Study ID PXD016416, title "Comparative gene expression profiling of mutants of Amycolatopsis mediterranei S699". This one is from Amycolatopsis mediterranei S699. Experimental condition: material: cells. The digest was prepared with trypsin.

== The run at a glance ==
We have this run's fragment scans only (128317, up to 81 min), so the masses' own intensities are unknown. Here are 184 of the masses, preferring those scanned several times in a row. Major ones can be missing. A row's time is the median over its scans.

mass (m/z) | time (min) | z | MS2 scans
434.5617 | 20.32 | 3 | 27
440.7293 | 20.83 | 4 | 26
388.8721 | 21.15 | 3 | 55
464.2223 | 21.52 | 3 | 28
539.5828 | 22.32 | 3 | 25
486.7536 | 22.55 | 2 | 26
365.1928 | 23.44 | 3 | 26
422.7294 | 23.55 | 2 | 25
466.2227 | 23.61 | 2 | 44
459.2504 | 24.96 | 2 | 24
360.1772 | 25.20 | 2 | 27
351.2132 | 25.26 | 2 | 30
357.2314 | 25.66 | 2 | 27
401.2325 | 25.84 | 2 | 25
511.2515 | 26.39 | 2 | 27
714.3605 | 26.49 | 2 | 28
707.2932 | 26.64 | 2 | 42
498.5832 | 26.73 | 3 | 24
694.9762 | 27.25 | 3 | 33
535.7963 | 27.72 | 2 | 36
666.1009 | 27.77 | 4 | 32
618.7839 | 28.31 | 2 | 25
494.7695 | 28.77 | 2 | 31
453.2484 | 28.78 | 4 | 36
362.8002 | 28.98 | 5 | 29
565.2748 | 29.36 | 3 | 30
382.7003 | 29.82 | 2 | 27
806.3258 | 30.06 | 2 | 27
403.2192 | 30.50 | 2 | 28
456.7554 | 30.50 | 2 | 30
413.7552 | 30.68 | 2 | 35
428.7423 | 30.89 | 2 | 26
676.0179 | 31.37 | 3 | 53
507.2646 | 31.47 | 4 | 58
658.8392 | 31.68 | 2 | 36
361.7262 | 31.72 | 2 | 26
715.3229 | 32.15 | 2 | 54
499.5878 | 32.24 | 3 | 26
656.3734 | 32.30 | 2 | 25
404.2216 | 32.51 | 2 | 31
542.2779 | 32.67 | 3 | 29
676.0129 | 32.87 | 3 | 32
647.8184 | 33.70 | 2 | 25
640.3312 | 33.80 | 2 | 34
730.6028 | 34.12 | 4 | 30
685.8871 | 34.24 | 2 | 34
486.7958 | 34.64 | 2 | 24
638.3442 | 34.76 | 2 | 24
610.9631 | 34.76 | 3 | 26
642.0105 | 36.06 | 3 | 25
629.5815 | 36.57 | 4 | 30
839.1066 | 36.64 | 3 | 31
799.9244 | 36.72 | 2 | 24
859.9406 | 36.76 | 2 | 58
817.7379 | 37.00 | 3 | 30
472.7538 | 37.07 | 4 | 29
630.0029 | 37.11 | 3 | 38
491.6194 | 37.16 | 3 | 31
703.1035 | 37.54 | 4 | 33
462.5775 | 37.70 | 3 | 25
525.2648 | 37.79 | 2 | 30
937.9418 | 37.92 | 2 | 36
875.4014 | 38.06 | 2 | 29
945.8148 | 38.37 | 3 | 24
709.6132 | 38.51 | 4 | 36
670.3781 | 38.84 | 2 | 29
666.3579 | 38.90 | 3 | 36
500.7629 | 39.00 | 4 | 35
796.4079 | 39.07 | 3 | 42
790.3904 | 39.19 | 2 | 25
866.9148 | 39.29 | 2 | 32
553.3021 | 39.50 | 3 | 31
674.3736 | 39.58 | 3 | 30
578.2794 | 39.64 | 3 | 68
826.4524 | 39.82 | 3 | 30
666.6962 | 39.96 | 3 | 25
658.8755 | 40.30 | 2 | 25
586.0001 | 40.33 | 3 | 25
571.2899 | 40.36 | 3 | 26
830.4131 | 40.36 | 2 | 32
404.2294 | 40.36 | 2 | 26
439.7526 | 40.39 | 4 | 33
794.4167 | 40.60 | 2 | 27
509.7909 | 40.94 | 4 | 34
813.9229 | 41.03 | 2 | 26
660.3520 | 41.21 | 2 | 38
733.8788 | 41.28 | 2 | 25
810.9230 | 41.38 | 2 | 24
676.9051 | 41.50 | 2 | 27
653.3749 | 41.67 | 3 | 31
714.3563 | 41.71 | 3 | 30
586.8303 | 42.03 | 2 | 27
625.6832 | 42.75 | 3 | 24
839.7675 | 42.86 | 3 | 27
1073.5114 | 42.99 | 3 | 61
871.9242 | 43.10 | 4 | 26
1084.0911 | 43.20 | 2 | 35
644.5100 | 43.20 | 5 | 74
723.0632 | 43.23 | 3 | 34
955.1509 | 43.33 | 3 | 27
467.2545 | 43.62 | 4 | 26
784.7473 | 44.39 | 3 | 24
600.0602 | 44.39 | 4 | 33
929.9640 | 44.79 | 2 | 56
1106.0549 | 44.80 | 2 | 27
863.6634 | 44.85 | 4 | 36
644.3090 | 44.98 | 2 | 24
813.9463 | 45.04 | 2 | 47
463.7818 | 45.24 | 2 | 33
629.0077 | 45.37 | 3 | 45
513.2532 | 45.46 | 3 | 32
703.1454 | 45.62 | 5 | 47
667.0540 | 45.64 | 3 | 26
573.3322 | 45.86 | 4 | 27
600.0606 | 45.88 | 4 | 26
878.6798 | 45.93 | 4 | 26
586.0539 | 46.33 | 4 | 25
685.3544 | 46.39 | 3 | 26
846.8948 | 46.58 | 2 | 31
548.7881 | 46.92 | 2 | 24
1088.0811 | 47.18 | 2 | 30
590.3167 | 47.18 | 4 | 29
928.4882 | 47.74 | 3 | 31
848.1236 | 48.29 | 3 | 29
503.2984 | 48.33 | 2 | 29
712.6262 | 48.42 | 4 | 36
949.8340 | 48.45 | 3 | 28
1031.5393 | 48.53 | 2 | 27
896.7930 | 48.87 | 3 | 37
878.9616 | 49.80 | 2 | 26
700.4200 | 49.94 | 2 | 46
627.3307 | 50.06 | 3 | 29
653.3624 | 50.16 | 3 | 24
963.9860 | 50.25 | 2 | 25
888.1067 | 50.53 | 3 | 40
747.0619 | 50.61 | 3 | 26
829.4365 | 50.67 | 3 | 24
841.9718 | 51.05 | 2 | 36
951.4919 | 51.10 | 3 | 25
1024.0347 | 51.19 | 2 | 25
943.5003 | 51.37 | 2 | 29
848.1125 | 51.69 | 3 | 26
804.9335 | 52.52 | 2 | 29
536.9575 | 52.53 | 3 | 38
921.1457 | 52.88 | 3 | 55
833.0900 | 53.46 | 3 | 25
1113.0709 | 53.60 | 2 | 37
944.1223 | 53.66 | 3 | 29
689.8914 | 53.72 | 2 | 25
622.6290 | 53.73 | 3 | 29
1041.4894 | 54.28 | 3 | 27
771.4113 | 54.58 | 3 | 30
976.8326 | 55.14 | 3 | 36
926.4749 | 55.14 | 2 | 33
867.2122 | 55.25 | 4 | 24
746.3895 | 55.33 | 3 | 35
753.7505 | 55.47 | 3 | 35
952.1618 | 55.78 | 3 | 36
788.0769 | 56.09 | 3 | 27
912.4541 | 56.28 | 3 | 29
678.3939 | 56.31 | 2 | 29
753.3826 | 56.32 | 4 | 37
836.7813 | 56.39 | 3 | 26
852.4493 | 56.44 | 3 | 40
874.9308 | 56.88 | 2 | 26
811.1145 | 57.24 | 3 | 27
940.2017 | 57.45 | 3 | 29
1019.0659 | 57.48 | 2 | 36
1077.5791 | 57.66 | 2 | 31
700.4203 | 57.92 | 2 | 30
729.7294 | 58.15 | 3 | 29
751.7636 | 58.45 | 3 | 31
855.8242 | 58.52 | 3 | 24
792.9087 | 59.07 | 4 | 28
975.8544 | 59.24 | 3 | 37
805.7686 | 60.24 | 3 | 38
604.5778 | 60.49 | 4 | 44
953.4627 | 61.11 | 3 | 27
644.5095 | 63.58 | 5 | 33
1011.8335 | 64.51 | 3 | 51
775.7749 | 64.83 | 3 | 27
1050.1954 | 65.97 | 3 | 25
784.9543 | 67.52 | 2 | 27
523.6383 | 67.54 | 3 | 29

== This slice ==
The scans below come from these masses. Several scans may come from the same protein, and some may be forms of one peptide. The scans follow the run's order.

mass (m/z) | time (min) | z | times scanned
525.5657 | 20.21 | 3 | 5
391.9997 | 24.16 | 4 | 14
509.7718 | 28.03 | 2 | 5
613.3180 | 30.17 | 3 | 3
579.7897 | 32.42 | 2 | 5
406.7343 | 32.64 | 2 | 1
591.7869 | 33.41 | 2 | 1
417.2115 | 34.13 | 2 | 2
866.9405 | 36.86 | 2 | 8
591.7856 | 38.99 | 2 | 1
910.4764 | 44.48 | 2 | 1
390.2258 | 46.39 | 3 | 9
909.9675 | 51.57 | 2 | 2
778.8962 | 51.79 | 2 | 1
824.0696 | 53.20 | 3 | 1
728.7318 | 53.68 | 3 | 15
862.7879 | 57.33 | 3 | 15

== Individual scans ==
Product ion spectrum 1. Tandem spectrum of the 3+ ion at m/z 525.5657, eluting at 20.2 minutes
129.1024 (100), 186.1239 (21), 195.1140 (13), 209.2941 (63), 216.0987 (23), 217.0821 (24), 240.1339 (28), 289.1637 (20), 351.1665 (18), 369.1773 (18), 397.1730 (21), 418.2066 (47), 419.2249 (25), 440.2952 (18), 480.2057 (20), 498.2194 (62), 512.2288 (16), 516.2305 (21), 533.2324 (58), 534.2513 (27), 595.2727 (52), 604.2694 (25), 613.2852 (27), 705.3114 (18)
Proposed sequence: EKEEPPSDEDGKQS
Match probability: 90%
Close rivals: -
Source protein: Hydrolase (RAM_06310, A0A9R0NSD6)
Labelled peaks: [(419.2249, "y4"), (534.2513, "y5"), (516.2305, "b4"), (613.2852, "b5"), (216.0987, "y2-18"), (217.0821, "y2-17"), (240.1339, "b2-18"), (369.1773, "b3-18"), (498.2194, "b4-18"), (595.2727, "b5-18"), (186.1239, "internal GK"), (195.1140, "internal PP"), (397.1730, "internal PPSD")]
Probably co-isolated: VAEHGTSSTTADEGGR (3+), giving y3 289.1637, y4 418.2066, y5 533.2324, y6 604.2694, y7 705.3114

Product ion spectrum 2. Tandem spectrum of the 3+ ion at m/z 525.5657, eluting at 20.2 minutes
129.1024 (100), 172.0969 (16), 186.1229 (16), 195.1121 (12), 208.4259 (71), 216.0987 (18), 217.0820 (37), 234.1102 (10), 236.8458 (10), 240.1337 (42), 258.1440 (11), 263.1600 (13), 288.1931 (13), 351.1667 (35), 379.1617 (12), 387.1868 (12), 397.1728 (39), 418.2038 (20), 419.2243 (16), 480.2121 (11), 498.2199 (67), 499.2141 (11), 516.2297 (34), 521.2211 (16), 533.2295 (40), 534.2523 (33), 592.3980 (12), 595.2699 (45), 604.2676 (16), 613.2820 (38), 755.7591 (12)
Same precursor as scan 1 and at about the same time. Recurring here: that scan's b4, b5, y4 and y5.
Proposed sequence: EKEEPPSDEDGKQS
Match probability: 99%
Close rivals: -
Source protein: Hydrolase (RAM_06310, A0A9R0NSD6)
Labelled peaks: [(234.1102, "y2"), (419.2243, "y4"), (534.2523, "y5"), (258.1440, "b2"), (387.1868, "b3"), (516.2297, "b4"), (613.2820, "b5"), (521.2211, "b9^2"), (216.0987, "y2-18"), (217.0820, "y2-17"), (240.1337, "b2-18"), (498.2199, "b4-18"), (595.2699, "b5-18"), (186.1229, "internal GK"), (195.1121, "internal PP"), (397.1728, "internal PPSD")]

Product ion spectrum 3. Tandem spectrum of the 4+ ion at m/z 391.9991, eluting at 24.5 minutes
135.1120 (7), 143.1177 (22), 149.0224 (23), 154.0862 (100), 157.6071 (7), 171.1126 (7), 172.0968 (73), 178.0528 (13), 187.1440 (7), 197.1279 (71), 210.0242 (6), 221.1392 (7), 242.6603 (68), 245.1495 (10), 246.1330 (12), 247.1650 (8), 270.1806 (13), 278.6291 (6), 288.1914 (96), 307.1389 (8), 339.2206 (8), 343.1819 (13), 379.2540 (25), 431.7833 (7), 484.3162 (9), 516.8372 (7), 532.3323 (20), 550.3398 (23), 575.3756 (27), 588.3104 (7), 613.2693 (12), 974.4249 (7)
Proposed sequence: unassigned

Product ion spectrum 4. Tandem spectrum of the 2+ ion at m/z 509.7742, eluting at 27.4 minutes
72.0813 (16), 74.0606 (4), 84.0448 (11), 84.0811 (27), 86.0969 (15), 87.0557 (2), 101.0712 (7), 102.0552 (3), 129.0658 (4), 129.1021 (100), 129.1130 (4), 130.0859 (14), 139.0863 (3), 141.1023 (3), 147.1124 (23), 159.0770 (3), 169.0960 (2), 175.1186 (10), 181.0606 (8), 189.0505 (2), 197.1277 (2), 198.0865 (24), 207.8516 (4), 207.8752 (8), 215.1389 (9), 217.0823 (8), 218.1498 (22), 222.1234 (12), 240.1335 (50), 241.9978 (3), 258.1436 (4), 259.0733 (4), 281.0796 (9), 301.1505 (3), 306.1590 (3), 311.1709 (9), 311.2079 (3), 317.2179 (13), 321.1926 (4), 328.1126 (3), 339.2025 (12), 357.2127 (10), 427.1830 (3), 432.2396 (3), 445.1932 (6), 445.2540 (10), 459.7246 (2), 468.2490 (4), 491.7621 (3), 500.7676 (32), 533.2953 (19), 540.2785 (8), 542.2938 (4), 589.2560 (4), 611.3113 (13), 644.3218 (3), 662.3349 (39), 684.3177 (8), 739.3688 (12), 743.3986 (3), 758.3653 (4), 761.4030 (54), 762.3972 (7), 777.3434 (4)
Proposed sequence: EKVETDVAK
Match probability: 99%
Close rivals: -
Source protein: ATP-dependent Clp protease adapter protein ClpS (clpS, A0A9R0P534)
Labelled peaks: [(147.1124, "y1"), (218.1498, "y2"), (317.2179, "y3"), (533.2953, "y5"), (662.3349, "y6"), (761.4030, "y7"), (445.2540, "y8^2"), (258.1436, "b2"), (357.2127, "b3"), (129.1021, "y1-18"), (130.0859, "y1-17"), (644.3218, "y6-18"), (743.3986, "y7-18"), (240.1335, "b2-18"), (339.2025, "b3-18"), (468.2490, "b4-18"), (684.3177, "b6-18"), (102.0552, "a1"), (500.7676, "precursor-18^2"), (217.0823, "internal TD"), (445.1932, "internal VETD"), (72.0813, "immonium V"), (74.0606, "immonium T"), (84.0448, "immonium E-18"), (84.0811, "immonium K-17")]

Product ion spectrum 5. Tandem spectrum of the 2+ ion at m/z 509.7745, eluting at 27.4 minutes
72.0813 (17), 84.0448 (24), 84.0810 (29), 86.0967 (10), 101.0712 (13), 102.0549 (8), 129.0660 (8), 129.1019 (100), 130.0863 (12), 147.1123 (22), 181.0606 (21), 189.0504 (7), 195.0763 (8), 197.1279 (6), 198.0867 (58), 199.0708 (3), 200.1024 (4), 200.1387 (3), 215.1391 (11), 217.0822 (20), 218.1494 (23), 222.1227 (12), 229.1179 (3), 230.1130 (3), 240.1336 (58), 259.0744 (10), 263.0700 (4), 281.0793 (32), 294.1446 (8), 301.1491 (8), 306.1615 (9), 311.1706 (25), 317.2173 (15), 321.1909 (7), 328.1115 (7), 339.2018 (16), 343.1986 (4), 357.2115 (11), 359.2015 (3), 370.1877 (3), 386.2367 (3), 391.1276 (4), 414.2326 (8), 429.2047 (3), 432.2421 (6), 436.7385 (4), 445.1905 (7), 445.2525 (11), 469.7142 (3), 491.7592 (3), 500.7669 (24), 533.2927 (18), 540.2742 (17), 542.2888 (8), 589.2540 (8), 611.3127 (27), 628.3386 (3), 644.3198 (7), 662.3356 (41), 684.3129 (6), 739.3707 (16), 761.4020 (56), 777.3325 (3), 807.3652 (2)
The same precursor as scan 4 and at about the same time. Shared peaks include scan 4's b3, y1, y2, y3, y5, y6, y7 and y8^2.
Proposed sequence: EKVETDVAK
Match probability: 99%
Close rivals: -
Source protein: ATP-dependent Clp protease adapter protein ClpS (clpS, A0A9R0P534)
Labelled peaks: [(147.1123, "y1"), (218.1494, "y2"), (317.2173, "y3"), (432.2421, "y4"), (533.2927, "y5"), (662.3356, "y6"), (761.4020, "y7"), (445.2525, "y8^2"), (357.2115, "b3"), (129.1019, "y1-18"), (130.0863, "y1-17"), (200.1387, "y2-18"), (414.2326, "y4-18"), (644.3198, "y6-18"), (436.7385, "y8-17^2"), (240.1336, "b2-18"), (339.2018, "b3-18"), (684.3129, "b6-18"), (102.0549, "a1"), (500.7669, "precursor-18^2"), (445.1905, "internal VETD"), (72.0813, "immonium V"), (84.0448, "immonium E-18"), (84.0810, "immonium K-17")]

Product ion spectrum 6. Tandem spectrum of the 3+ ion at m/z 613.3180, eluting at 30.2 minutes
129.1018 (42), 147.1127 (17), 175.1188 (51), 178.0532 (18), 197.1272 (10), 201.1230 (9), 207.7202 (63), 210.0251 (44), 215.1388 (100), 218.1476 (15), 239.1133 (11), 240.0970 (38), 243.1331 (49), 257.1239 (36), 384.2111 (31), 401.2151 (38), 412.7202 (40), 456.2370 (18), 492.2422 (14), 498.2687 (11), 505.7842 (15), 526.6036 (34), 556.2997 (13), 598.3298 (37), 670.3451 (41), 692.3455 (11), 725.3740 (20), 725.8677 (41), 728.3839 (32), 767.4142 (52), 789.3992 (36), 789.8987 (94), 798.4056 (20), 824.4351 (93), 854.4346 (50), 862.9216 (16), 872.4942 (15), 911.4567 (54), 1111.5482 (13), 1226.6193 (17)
Proposed sequence: unidentified

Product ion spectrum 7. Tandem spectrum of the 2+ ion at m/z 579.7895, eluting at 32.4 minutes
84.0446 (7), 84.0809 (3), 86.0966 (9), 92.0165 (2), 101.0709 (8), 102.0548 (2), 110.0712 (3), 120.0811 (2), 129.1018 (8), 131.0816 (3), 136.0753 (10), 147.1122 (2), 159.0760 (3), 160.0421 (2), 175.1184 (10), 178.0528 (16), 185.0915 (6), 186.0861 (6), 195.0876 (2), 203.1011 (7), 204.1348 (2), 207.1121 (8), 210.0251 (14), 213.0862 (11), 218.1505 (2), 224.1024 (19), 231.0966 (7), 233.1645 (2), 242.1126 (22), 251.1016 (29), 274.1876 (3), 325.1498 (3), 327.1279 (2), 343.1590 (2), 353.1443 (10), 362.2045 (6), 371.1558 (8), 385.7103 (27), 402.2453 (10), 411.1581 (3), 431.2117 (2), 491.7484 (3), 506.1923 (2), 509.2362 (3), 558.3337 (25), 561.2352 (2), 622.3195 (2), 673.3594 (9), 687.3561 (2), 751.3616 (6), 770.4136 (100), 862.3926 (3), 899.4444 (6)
Proposed sequence: GTTEPDGVGAVR
Match probability: 99%
Close rivals: -
Source protein: Polyketide cyclase/dehydrase (RAM_01555, A0A9R0NQM8)
Labelled peaks: [(175.1184, "y1"), (274.1876, "y2"), (402.2453, "y4"), (558.3337, "y6"), (673.3594, "y7"), (770.4136, "y8"), (385.7103, "y8^2"), (159.0760, "b2"), (491.7484, "y10-18^2"), (242.1126, "b3-18"), (371.1558, "b4-18"), (131.0816, "a2"), (185.0915, "internal PD-28"), (203.1011, "internal TT"), (213.0862, "internal PD"), (231.0966, "internal TE"), (84.0446, "immonium E-18"), (102.0548, "immonium E")]
Probably co-isolated: DYQELM(+15.99)NTK (2+), giving y1 147.1122, y3 362.2045, y4 509.2362, y5 622.3195, y6 751.3616

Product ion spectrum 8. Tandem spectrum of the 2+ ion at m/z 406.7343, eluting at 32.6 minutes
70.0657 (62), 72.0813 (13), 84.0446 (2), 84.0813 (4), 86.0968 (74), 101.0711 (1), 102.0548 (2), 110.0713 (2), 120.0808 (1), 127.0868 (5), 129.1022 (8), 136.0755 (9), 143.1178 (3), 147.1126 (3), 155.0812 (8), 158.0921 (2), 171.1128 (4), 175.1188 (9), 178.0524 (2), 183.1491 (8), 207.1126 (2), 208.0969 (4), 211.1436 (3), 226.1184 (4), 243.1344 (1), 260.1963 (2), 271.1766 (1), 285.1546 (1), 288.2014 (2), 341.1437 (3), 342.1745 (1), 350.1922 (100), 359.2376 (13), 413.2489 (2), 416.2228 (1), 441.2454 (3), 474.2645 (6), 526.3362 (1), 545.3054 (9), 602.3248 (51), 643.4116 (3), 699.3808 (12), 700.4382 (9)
Proposed sequence: LPGADALR
Match probability: 99%
Close rivals: -
Source protein: Hydrolase (RAM_06310, A0A9R0NSD6)
Labelled peaks: [(175.1188, "y1"), (288.2014, "y2"), (359.2376, "y3"), (474.2645, "y4"), (545.3054, "y5"), (602.3248, "y6"), (699.3808, "y7"), (350.1922, "y7^2"), (211.1436, "b2"), (158.0921, "y1-17"), (271.1766, "y2-17"), (183.1491, "a2"), (127.0868, "internal PG-28"), (155.0812, "internal PG"), (226.1184, "internal PGA"), (341.1437, "internal PGAD"), (70.0657, "immonium P"), (86.0968, "immonium L/I")]

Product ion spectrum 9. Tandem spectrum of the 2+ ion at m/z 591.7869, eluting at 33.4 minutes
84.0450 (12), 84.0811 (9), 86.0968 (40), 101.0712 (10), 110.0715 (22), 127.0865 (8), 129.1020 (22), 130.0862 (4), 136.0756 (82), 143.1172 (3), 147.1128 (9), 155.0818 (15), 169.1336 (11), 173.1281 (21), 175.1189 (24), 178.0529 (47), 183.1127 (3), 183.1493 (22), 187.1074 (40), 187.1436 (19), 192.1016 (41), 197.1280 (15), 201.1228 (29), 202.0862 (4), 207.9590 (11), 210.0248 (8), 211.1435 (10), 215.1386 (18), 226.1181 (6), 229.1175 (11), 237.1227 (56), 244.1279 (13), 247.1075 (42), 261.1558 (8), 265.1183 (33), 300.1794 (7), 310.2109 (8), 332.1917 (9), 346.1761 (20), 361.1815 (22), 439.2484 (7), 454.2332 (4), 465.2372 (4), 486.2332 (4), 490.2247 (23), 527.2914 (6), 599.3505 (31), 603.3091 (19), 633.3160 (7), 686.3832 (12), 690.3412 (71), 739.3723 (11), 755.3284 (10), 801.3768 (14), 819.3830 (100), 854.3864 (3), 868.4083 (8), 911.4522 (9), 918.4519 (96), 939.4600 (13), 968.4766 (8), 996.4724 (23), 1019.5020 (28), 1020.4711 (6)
Proposed sequence: YTVESIEGER
Match probability: 99%
Close rivals: -
Source protein: VanW-like protein (RAM_35885, A0A9R0P3M9)
Labelled peaks: [(175.1189, "y1"), (361.1815, "y3"), (490.2247, "y4"), (603.3091, "y5"), (690.3412, "y6"), (819.3830, "y7"), (918.4519, "y8"), (1019.5020, "y9"), (265.1183, "b2"), (801.3768, "y7-18"), (247.1075, "b2-18"), (346.1761, "b3-18"), (237.1227, "a2"), (173.1281, "internal TV-28"), (183.1127, "internal TV-18"), (201.1228, "internal TV"), (229.1175, "internal VE"), (84.0450, "immonium E-18"), (86.0968, "immonium L/I"), (136.0756, "immonium Y")]
Probably co-isolated: VPIVVHEANQSPGLANK (3+), giving y1 147.1128, b2 197.1280, y2 261.1558, b3 310.2109, y3 332.1917, y6 599.3505, y7 686.3832

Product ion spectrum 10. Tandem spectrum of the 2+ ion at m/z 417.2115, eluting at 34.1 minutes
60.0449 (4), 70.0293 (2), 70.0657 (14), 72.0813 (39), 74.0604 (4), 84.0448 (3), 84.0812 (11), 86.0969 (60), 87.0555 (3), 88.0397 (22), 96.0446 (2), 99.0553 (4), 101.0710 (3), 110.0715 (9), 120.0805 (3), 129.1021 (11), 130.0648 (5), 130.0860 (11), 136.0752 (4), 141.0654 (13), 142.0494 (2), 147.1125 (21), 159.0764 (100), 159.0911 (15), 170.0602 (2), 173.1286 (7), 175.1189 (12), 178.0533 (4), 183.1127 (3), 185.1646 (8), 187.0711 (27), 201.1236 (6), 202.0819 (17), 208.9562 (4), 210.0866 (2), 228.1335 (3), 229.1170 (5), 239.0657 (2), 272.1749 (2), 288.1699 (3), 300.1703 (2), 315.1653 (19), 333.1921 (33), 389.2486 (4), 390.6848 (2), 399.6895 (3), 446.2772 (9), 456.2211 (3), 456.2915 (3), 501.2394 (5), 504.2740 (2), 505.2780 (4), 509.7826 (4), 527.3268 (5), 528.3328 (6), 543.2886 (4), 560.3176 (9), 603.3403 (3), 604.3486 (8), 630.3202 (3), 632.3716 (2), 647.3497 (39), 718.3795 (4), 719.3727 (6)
Proposed sequence: DASNLWK
Match probability: 99%
Close rivals: -
Source protein: Hydrolase (RAM_06310, A0A9R0NSD6)
Labelled peaks: [(147.1125, "y1"), (333.1921, "y2"), (446.2772, "y3"), (560.3176, "y4"), (647.3497, "y5"), (187.0711, "b2"), (129.1021, "y1-18"), (130.0860, "y1-17"), (543.2886, "y4-17"), (630.3202, "y5-17"), (88.0397, "a1"), (159.0764, "a2"), (202.0819, "internal SN"), (228.1335, "internal NL"), (272.1749, "internal LW-28"), (300.1703, "internal LW"), (315.1653, "internal SNL"), (60.0449, "immonium S"), (84.0812, "immonium K-17"), (86.0969, "immonium L/I"), (87.0555, "immonium N"), (159.0911, "immonium W")]

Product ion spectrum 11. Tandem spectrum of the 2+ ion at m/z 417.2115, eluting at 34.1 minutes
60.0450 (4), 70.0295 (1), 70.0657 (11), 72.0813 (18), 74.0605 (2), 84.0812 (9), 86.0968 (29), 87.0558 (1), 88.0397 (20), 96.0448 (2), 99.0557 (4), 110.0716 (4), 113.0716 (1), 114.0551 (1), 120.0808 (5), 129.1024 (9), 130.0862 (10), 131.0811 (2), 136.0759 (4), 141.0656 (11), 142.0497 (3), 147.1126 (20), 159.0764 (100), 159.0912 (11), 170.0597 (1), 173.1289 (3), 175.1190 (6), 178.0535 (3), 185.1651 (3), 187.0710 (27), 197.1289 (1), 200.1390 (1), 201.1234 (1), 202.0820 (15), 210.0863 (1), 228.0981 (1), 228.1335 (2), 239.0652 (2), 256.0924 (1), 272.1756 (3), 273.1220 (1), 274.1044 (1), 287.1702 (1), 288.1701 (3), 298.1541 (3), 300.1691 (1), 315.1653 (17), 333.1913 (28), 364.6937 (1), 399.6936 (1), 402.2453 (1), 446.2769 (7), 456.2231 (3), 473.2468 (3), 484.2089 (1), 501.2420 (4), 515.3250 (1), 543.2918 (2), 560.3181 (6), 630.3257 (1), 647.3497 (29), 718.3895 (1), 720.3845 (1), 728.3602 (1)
The same precursor as scan 10 and at about the same time. The peaks in common include scan 10's b2, y1, y2, y3, y4 and y5.
Proposed sequence: DASNLWK
Match probability: 99%
Close rivals: -
Source protein: Hydrolase (RAM_06310, A0A9R0NSD6)
Labelled peaks: [(147.1126, "y1"), (333.1913, "y2"), (446.2769, "y3"), (560.3181, "y4"), (647.3497, "y5"), (718.3895, "y6"), (187.0710, "b2"), (274.1044, "b3"), (129.1024, "y1-18"), (130.0862, "y1-17"), (543.2918, "y4-17"), (630.3257, "y5-17"), (256.0924, "b3-18"), (88.0397, "a1"), (159.0764, "a2"), (200.1390, "internal NL-28"), (202.0820, "internal SN"), (228.1335, "internal NL"), (272.1756, "internal LW-28"), (300.1691, "internal LW"), (315.1653, "internal SNL"), (501.2420, "internal SNLW"), (60.0450, "immonium S"), (84.0812, "immonium K-17"), (86.0968, "immonium L/I"), (87.0558, "immonium N"), (159.0912, "immonium W")]

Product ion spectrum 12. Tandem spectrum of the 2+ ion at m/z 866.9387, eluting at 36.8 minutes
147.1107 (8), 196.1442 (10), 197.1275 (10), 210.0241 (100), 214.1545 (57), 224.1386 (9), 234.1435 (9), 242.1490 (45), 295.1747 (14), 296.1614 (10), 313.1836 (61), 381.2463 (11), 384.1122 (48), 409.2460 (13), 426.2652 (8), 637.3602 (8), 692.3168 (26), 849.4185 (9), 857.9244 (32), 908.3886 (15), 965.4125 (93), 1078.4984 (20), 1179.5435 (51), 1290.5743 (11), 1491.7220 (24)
Proposed sequence: QIALQTLGSEGNTGESK
Match probability: 99%
Close rivals: -
Source protein: Hydrolase (RAM_06310, A0A9R0NSD6)
Labelled peaks: [(147.1107, "y1"), (234.1435, "y2"), (692.3168, "y7"), (908.3886, "y9"), (965.4125, "y10"), (1078.4984, "y11"), (1179.5435, "y12"), (1491.7220, "y15"), (242.1490, "b2"), (313.1836, "b3"), (426.2652, "b4"), (1290.5743, "y13-17"), (224.1386, "b2-18"), (295.1747, "b3-18"), (296.1614, "b3-17"), (409.2460, "b4-17"), (637.3602, "b6-18"), (214.1545, "a2"), (857.9244, "precursor-18^2")]

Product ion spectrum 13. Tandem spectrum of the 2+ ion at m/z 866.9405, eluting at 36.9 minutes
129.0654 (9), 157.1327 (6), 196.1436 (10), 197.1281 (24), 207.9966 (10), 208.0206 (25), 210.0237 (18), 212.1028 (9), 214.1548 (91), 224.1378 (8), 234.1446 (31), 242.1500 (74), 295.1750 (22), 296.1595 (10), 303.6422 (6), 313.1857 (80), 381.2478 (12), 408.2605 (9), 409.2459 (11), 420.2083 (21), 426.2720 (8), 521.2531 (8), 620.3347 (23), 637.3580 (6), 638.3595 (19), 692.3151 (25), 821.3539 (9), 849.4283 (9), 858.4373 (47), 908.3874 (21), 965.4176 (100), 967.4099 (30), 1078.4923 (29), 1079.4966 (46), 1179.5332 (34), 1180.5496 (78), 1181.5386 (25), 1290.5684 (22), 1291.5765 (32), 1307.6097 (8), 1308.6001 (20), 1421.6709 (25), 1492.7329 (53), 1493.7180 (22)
Same precursor as scan 12 and at about the same time. The peaks in common include scan 12's b3, b4, y2, y7, y9, y10, y11 and y12.
Proposed sequence: QIALQTLGSEGNTGESK
Match probability: 99%
Close rivals: -
Source protein: Hydrolase (RAM_06310, A0A9R0NSD6)
Labelled peaks: [(234.1446, "y2"), (420.2083, "y4"), (521.2531, "y5"), (692.3151, "y7"), (821.3539, "y8"), (908.3874, "y9"), (965.4176, "y10"), (1078.4923, "y11"), (1179.5332, "y12"), (1307.6097, "y13"), (242.1500, "b2"), (313.1857, "b3"), (426.2720, "b4"), (1290.5684, "y13-17"), (224.1378, "b2-18"), (295.1750, "b3-18"), (296.1595, "b3-17"), (408.2605, "b4-18"), (409.2459, "b4-17"), (637.3580, "b6-18"), (638.3595, "b6-17"), (214.1548, "a2"), (858.4373, "precursor-17^2"), (1291.5765, "y13-17+i")]

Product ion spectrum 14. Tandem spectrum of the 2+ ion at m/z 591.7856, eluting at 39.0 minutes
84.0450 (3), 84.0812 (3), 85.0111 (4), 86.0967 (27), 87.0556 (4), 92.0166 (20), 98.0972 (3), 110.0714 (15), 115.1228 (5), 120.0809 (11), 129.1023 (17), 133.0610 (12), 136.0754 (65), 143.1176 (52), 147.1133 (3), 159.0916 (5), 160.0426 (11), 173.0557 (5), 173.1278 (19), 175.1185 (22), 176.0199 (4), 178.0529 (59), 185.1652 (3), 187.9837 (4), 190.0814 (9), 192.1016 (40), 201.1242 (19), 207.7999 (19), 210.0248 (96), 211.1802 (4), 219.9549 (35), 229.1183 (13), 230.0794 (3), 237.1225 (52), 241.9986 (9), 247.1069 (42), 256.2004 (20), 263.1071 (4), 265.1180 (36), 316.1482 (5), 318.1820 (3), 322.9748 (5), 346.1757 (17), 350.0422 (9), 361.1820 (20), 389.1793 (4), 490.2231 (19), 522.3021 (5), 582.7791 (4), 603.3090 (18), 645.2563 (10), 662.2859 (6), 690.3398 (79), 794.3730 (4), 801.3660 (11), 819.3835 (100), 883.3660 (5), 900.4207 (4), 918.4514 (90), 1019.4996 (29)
The same precursor as scan 9, but 6 min later. Shared peaks include scan 9's y1, y3, y4, y5, y6, y7, y8 and y9.
Proposed sequence: YTVESIEGER
Match probability: 99%
Close rivals: -
Source protein: VanW-like protein (RAM_35885, A0A9R0P3M9)
Labelled peaks: [(175.1185, "y1"), (361.1820, "y3"), (490.2231, "y4"), (603.3090, "y5"), (690.3398, "y6"), (819.3835, "y7"), (918.4514, "y8"), (1019.4996, "y9"), (265.1180, "b2"), (801.3660, "y7-18"), (247.1069, "b2-18"), (346.1757, "b3-18"), (237.1225, "a2"), (582.7791, "precursor-18^2"), (173.1278, "internal TV-28"), (201.1242, "internal TV"), (229.1183, "internal VE"), (316.1482, "internal VES"), (84.0450, "immonium E-18"), (86.0967, "immonium L/I"), (136.0754, "immonium Y")]

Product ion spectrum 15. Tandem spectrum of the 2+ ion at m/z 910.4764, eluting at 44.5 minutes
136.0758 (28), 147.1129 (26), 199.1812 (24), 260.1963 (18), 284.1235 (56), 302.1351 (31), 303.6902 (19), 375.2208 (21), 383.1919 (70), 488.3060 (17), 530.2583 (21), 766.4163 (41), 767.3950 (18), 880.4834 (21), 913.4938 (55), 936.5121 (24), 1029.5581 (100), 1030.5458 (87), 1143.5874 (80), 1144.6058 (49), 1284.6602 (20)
Proposed sequence: EATVFQNPNGSSVIDLK selected as M+1
Match probability: 90%
Close rivals: -
Source protein: VanW-like protein (RAM_35885, A0A9R0P3M9)
Labelled peaks: [(147.1129, "y1"), (260.1963, "y2"), (375.2208, "y3"), (488.3060, "y4"), (1029.5581, "y10"), (1143.5874, "y11"), (302.1351, "b3"), (284.1235, "b3-18"), (383.1919, "b4-18"), (530.2583, "b5-18")]

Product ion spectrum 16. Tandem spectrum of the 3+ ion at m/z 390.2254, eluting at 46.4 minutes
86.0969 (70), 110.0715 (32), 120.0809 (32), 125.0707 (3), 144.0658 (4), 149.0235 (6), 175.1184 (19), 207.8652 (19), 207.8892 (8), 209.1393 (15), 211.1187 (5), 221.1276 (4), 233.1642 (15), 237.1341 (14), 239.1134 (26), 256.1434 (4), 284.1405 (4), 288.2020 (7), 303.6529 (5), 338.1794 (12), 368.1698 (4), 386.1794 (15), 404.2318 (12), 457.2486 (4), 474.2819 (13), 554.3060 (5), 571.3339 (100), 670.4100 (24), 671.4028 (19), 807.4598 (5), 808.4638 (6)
Proposed sequence: LFTHVPWLR
Match probability: 99%
Close rivals: -
Source protein: Hydrolase (RAM_06310, A0A9R0NSD6)
Labelled peaks: [(175.1184, "y1"), (288.2020, "y2"), (474.2819, "y3"), (571.3339, "y4"), (807.4598, "y6"), (404.2318, "y6^2"), (554.3060, "y4-17"), (233.1642, "a2"), (209.1393, "internal HV-28"), (211.1187, "internal TH-28"), (237.1341, "internal HV"), (239.1134, "internal TH"), (256.1434, "internal PW-28"), (284.1405, "internal PW"), (338.1794, "internal THV"), (368.1698, "internal FTH-18"), (386.1794, "internal FTH"), (86.0969, "immonium L/I"), (110.0715, "immonium H"), (120.0809, "immonium F")]

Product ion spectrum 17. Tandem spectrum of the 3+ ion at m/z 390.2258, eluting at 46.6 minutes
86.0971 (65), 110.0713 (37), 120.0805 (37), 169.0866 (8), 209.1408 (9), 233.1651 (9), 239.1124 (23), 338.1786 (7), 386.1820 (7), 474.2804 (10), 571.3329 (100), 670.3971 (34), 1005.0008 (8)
Proposed sequence: LFTHVPWLR
Match probability: 90%
Close rivals: -
Source protein: Hydrolase (RAM_06310, A0A9R0NSD6)
Labelled peaks: [(474.2804, "y3"), (571.3329, "y4"), (670.3971, "y5"), (233.1651, "a2"), (239.1124, "internal TH"), (386.1820, "internal FTH"), (86.0971, "immonium L/I"), (110.0713, "immonium H"), (120.0805, "immonium F")]

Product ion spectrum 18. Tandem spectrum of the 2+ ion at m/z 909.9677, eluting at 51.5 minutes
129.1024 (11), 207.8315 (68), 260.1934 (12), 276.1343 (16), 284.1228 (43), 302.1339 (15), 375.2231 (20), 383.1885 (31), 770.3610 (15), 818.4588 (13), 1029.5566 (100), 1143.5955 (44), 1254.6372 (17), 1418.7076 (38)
Proposed sequence: EATVFQNPNGSSVIDLK
Match probability: 90%
Close rivals: -
Source protein: VanW-like protein (RAM_35885, A0A9R0P3M9)
Labelled peaks: [(260.1934, "y2"), (375.2231, "y3"), (818.4588, "y8"), (1029.5566, "y10"), (1143.5955, "y11"), (1418.7076, "y13"), (302.1339, "b3"), (129.1024, "y1-18"), (1254.6372, "y12-17"), (284.1228, "b3-18"), (383.1885, "b4-18"), (276.1343, "internal FQ")]

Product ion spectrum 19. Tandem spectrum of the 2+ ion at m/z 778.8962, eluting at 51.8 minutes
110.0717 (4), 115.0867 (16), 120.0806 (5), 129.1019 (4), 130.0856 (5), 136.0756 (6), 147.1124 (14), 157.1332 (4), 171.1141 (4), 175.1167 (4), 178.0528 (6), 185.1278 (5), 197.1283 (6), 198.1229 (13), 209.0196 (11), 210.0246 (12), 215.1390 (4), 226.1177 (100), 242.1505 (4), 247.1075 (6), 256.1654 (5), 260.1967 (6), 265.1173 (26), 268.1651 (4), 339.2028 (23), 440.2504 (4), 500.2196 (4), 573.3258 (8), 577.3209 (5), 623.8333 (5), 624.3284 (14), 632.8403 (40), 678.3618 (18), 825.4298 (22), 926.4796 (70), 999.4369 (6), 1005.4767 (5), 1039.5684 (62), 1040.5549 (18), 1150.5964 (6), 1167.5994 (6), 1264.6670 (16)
Proposed sequence: no peptide assigned

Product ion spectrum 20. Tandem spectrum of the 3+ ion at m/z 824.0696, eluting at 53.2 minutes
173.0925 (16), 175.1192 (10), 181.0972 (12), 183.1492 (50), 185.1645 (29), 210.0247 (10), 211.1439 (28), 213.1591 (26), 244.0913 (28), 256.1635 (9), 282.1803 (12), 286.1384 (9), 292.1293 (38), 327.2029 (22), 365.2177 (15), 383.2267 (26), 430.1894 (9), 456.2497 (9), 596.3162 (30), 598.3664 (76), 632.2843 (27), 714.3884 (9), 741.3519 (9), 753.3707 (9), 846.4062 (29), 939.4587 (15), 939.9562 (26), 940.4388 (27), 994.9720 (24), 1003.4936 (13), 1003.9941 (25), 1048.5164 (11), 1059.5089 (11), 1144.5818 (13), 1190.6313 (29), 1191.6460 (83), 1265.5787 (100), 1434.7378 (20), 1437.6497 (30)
Proposed sequence: no reliable match

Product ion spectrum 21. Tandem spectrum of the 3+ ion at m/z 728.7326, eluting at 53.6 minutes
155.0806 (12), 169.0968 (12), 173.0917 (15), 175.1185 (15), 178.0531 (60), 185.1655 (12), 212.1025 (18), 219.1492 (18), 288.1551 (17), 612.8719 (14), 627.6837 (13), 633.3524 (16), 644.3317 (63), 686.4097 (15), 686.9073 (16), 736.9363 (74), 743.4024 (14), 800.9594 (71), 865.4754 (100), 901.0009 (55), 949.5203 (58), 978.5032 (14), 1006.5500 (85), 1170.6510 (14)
Proposed sequence: ATGGPAEQTFATLVGLELRPR
Match probability: 90%
Close rivals: -
Source protein: Hydrolase (RAM_06310, A0A9R0NSD6)
Labelled peaks: [(175.1185, "y1"), (612.8719, "y11^2"), (686.4097, "y12^2"), (736.9363, "y13^2"), (800.9594, "y14^2"), (865.4754, "y15^2"), (901.0009, "y16^2"), (949.5203, "y17^2"), (1006.5500, "y19^2"), (173.0917, "b2"), (155.0806, "b2-18"), (212.1025, "b3-18"), (169.0968, "internal PA"), (686.9073, "y12^2+i")]

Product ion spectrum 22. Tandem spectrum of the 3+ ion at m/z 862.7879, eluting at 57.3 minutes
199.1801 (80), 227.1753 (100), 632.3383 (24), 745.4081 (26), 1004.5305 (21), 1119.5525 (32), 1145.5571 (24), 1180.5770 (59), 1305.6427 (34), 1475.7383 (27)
Proposed sequence: LLATVEEFAHGISVDTSALESLAGR
Match probability: 90%
Close rivals: -
Source protein: Hydrolase (RAM_06310, A0A9R0NSD6)
Labelled peaks: [(632.3383, "y6"), (745.4081, "y7"), (1004.5305, "y10"), (1119.5525, "y11"), (1305.6427, "y13"), (1475.7383, "y15"), (1180.5770, "y23^2"), (227.1753, "b2"), (199.1801, "a2")]

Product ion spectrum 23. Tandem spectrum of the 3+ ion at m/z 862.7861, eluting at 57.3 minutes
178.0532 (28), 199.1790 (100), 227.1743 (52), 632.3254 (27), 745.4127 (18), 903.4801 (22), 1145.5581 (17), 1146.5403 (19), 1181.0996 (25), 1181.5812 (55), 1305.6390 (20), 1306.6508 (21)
The same precursor as scan 22 and at about the same time. The peaks in common include scan 22's b2, y6, y7 and y13.
Proposed sequence: LLATVEEFAHGISVDTSALESLAGR
Match probability: 60%
Close rivals: something else (confidence 40%)
Source protein: Hydrolase (RAM_06310, A0A9R0NSD6), if the peptide is right
Labelled peaks: [(632.3254, "y6"), (745.4127, "y7"), (1305.6390, "y13"), (227.1743, "b2"), (903.4801, "b8"), (199.1790, "a2"), (1306.6508, "y13+i")]

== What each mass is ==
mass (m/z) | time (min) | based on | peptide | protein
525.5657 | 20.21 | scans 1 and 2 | EKEEPPSDEDGKQS | Hydrolase (A0A9R0NSD6)
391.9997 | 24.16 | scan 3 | unknown | -
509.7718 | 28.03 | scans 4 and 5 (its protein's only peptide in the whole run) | EKVETDVAK | clpS (rests on one peptide)
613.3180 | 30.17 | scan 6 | unknown | -
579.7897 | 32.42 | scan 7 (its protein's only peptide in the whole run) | GTTEPDGVGAVR | Polyketide cyclase/dehydrase (A0A9R0NQM8) (rests on one peptide)
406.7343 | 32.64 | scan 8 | LPGADALR | Hydrolase (A0A9R0NSD6)
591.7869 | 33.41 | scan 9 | YTVESIEGER | VanW-like protein (A0A9R0P3M9)
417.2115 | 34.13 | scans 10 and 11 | DASNLWK | Hydrolase (A0A9R0NSD6)
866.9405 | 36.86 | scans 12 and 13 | QIALQTLGSEGNTGESK | Hydrolase (A0A9R0NSD6)
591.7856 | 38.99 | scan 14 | YTVESIEGER | VanW-like protein (A0A9R0P3M9)
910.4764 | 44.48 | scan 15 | EATVFQNPNGSSVIDLK selected as M+1 | VanW-like protein (A0A9R0P3M9)
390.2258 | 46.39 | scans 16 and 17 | LFTHVPWLR | Hydrolase (A0A9R0NSD6)
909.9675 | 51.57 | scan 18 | EATVFQNPNGSSVIDLK | VanW-like protein (A0A9R0P3M9)
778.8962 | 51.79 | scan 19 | unknown | -
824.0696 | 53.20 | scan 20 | unknown | -
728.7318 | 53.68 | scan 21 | ATGGPAEQTFATLVGLELRPR | Hydrolase (A0A9R0NSD6)
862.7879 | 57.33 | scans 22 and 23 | LLATVEEFAHGISVDTSALESLAGR | Hydrolase (A0A9R0NSD6)

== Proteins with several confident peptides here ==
- Scans 1, 2, 8, 10, 11, 12, 13, 16, 17, 21 and 22: 7 peptides of Hydrolase (RAM_06310, A0A9R0NSD6). These scans cover residues 64-80, 241-249, 252-276, 332-339, 347-367, 371-377 and 444-457 of its 457 residues. Scan 23 may belong here too.
- Scans 9, 14, 15 and 18: 2 peptides of VanW-like protein (RAM_35885, A0A9R0P3M9). These scans cover residues 476-492 and 522-531 of its 594 residues.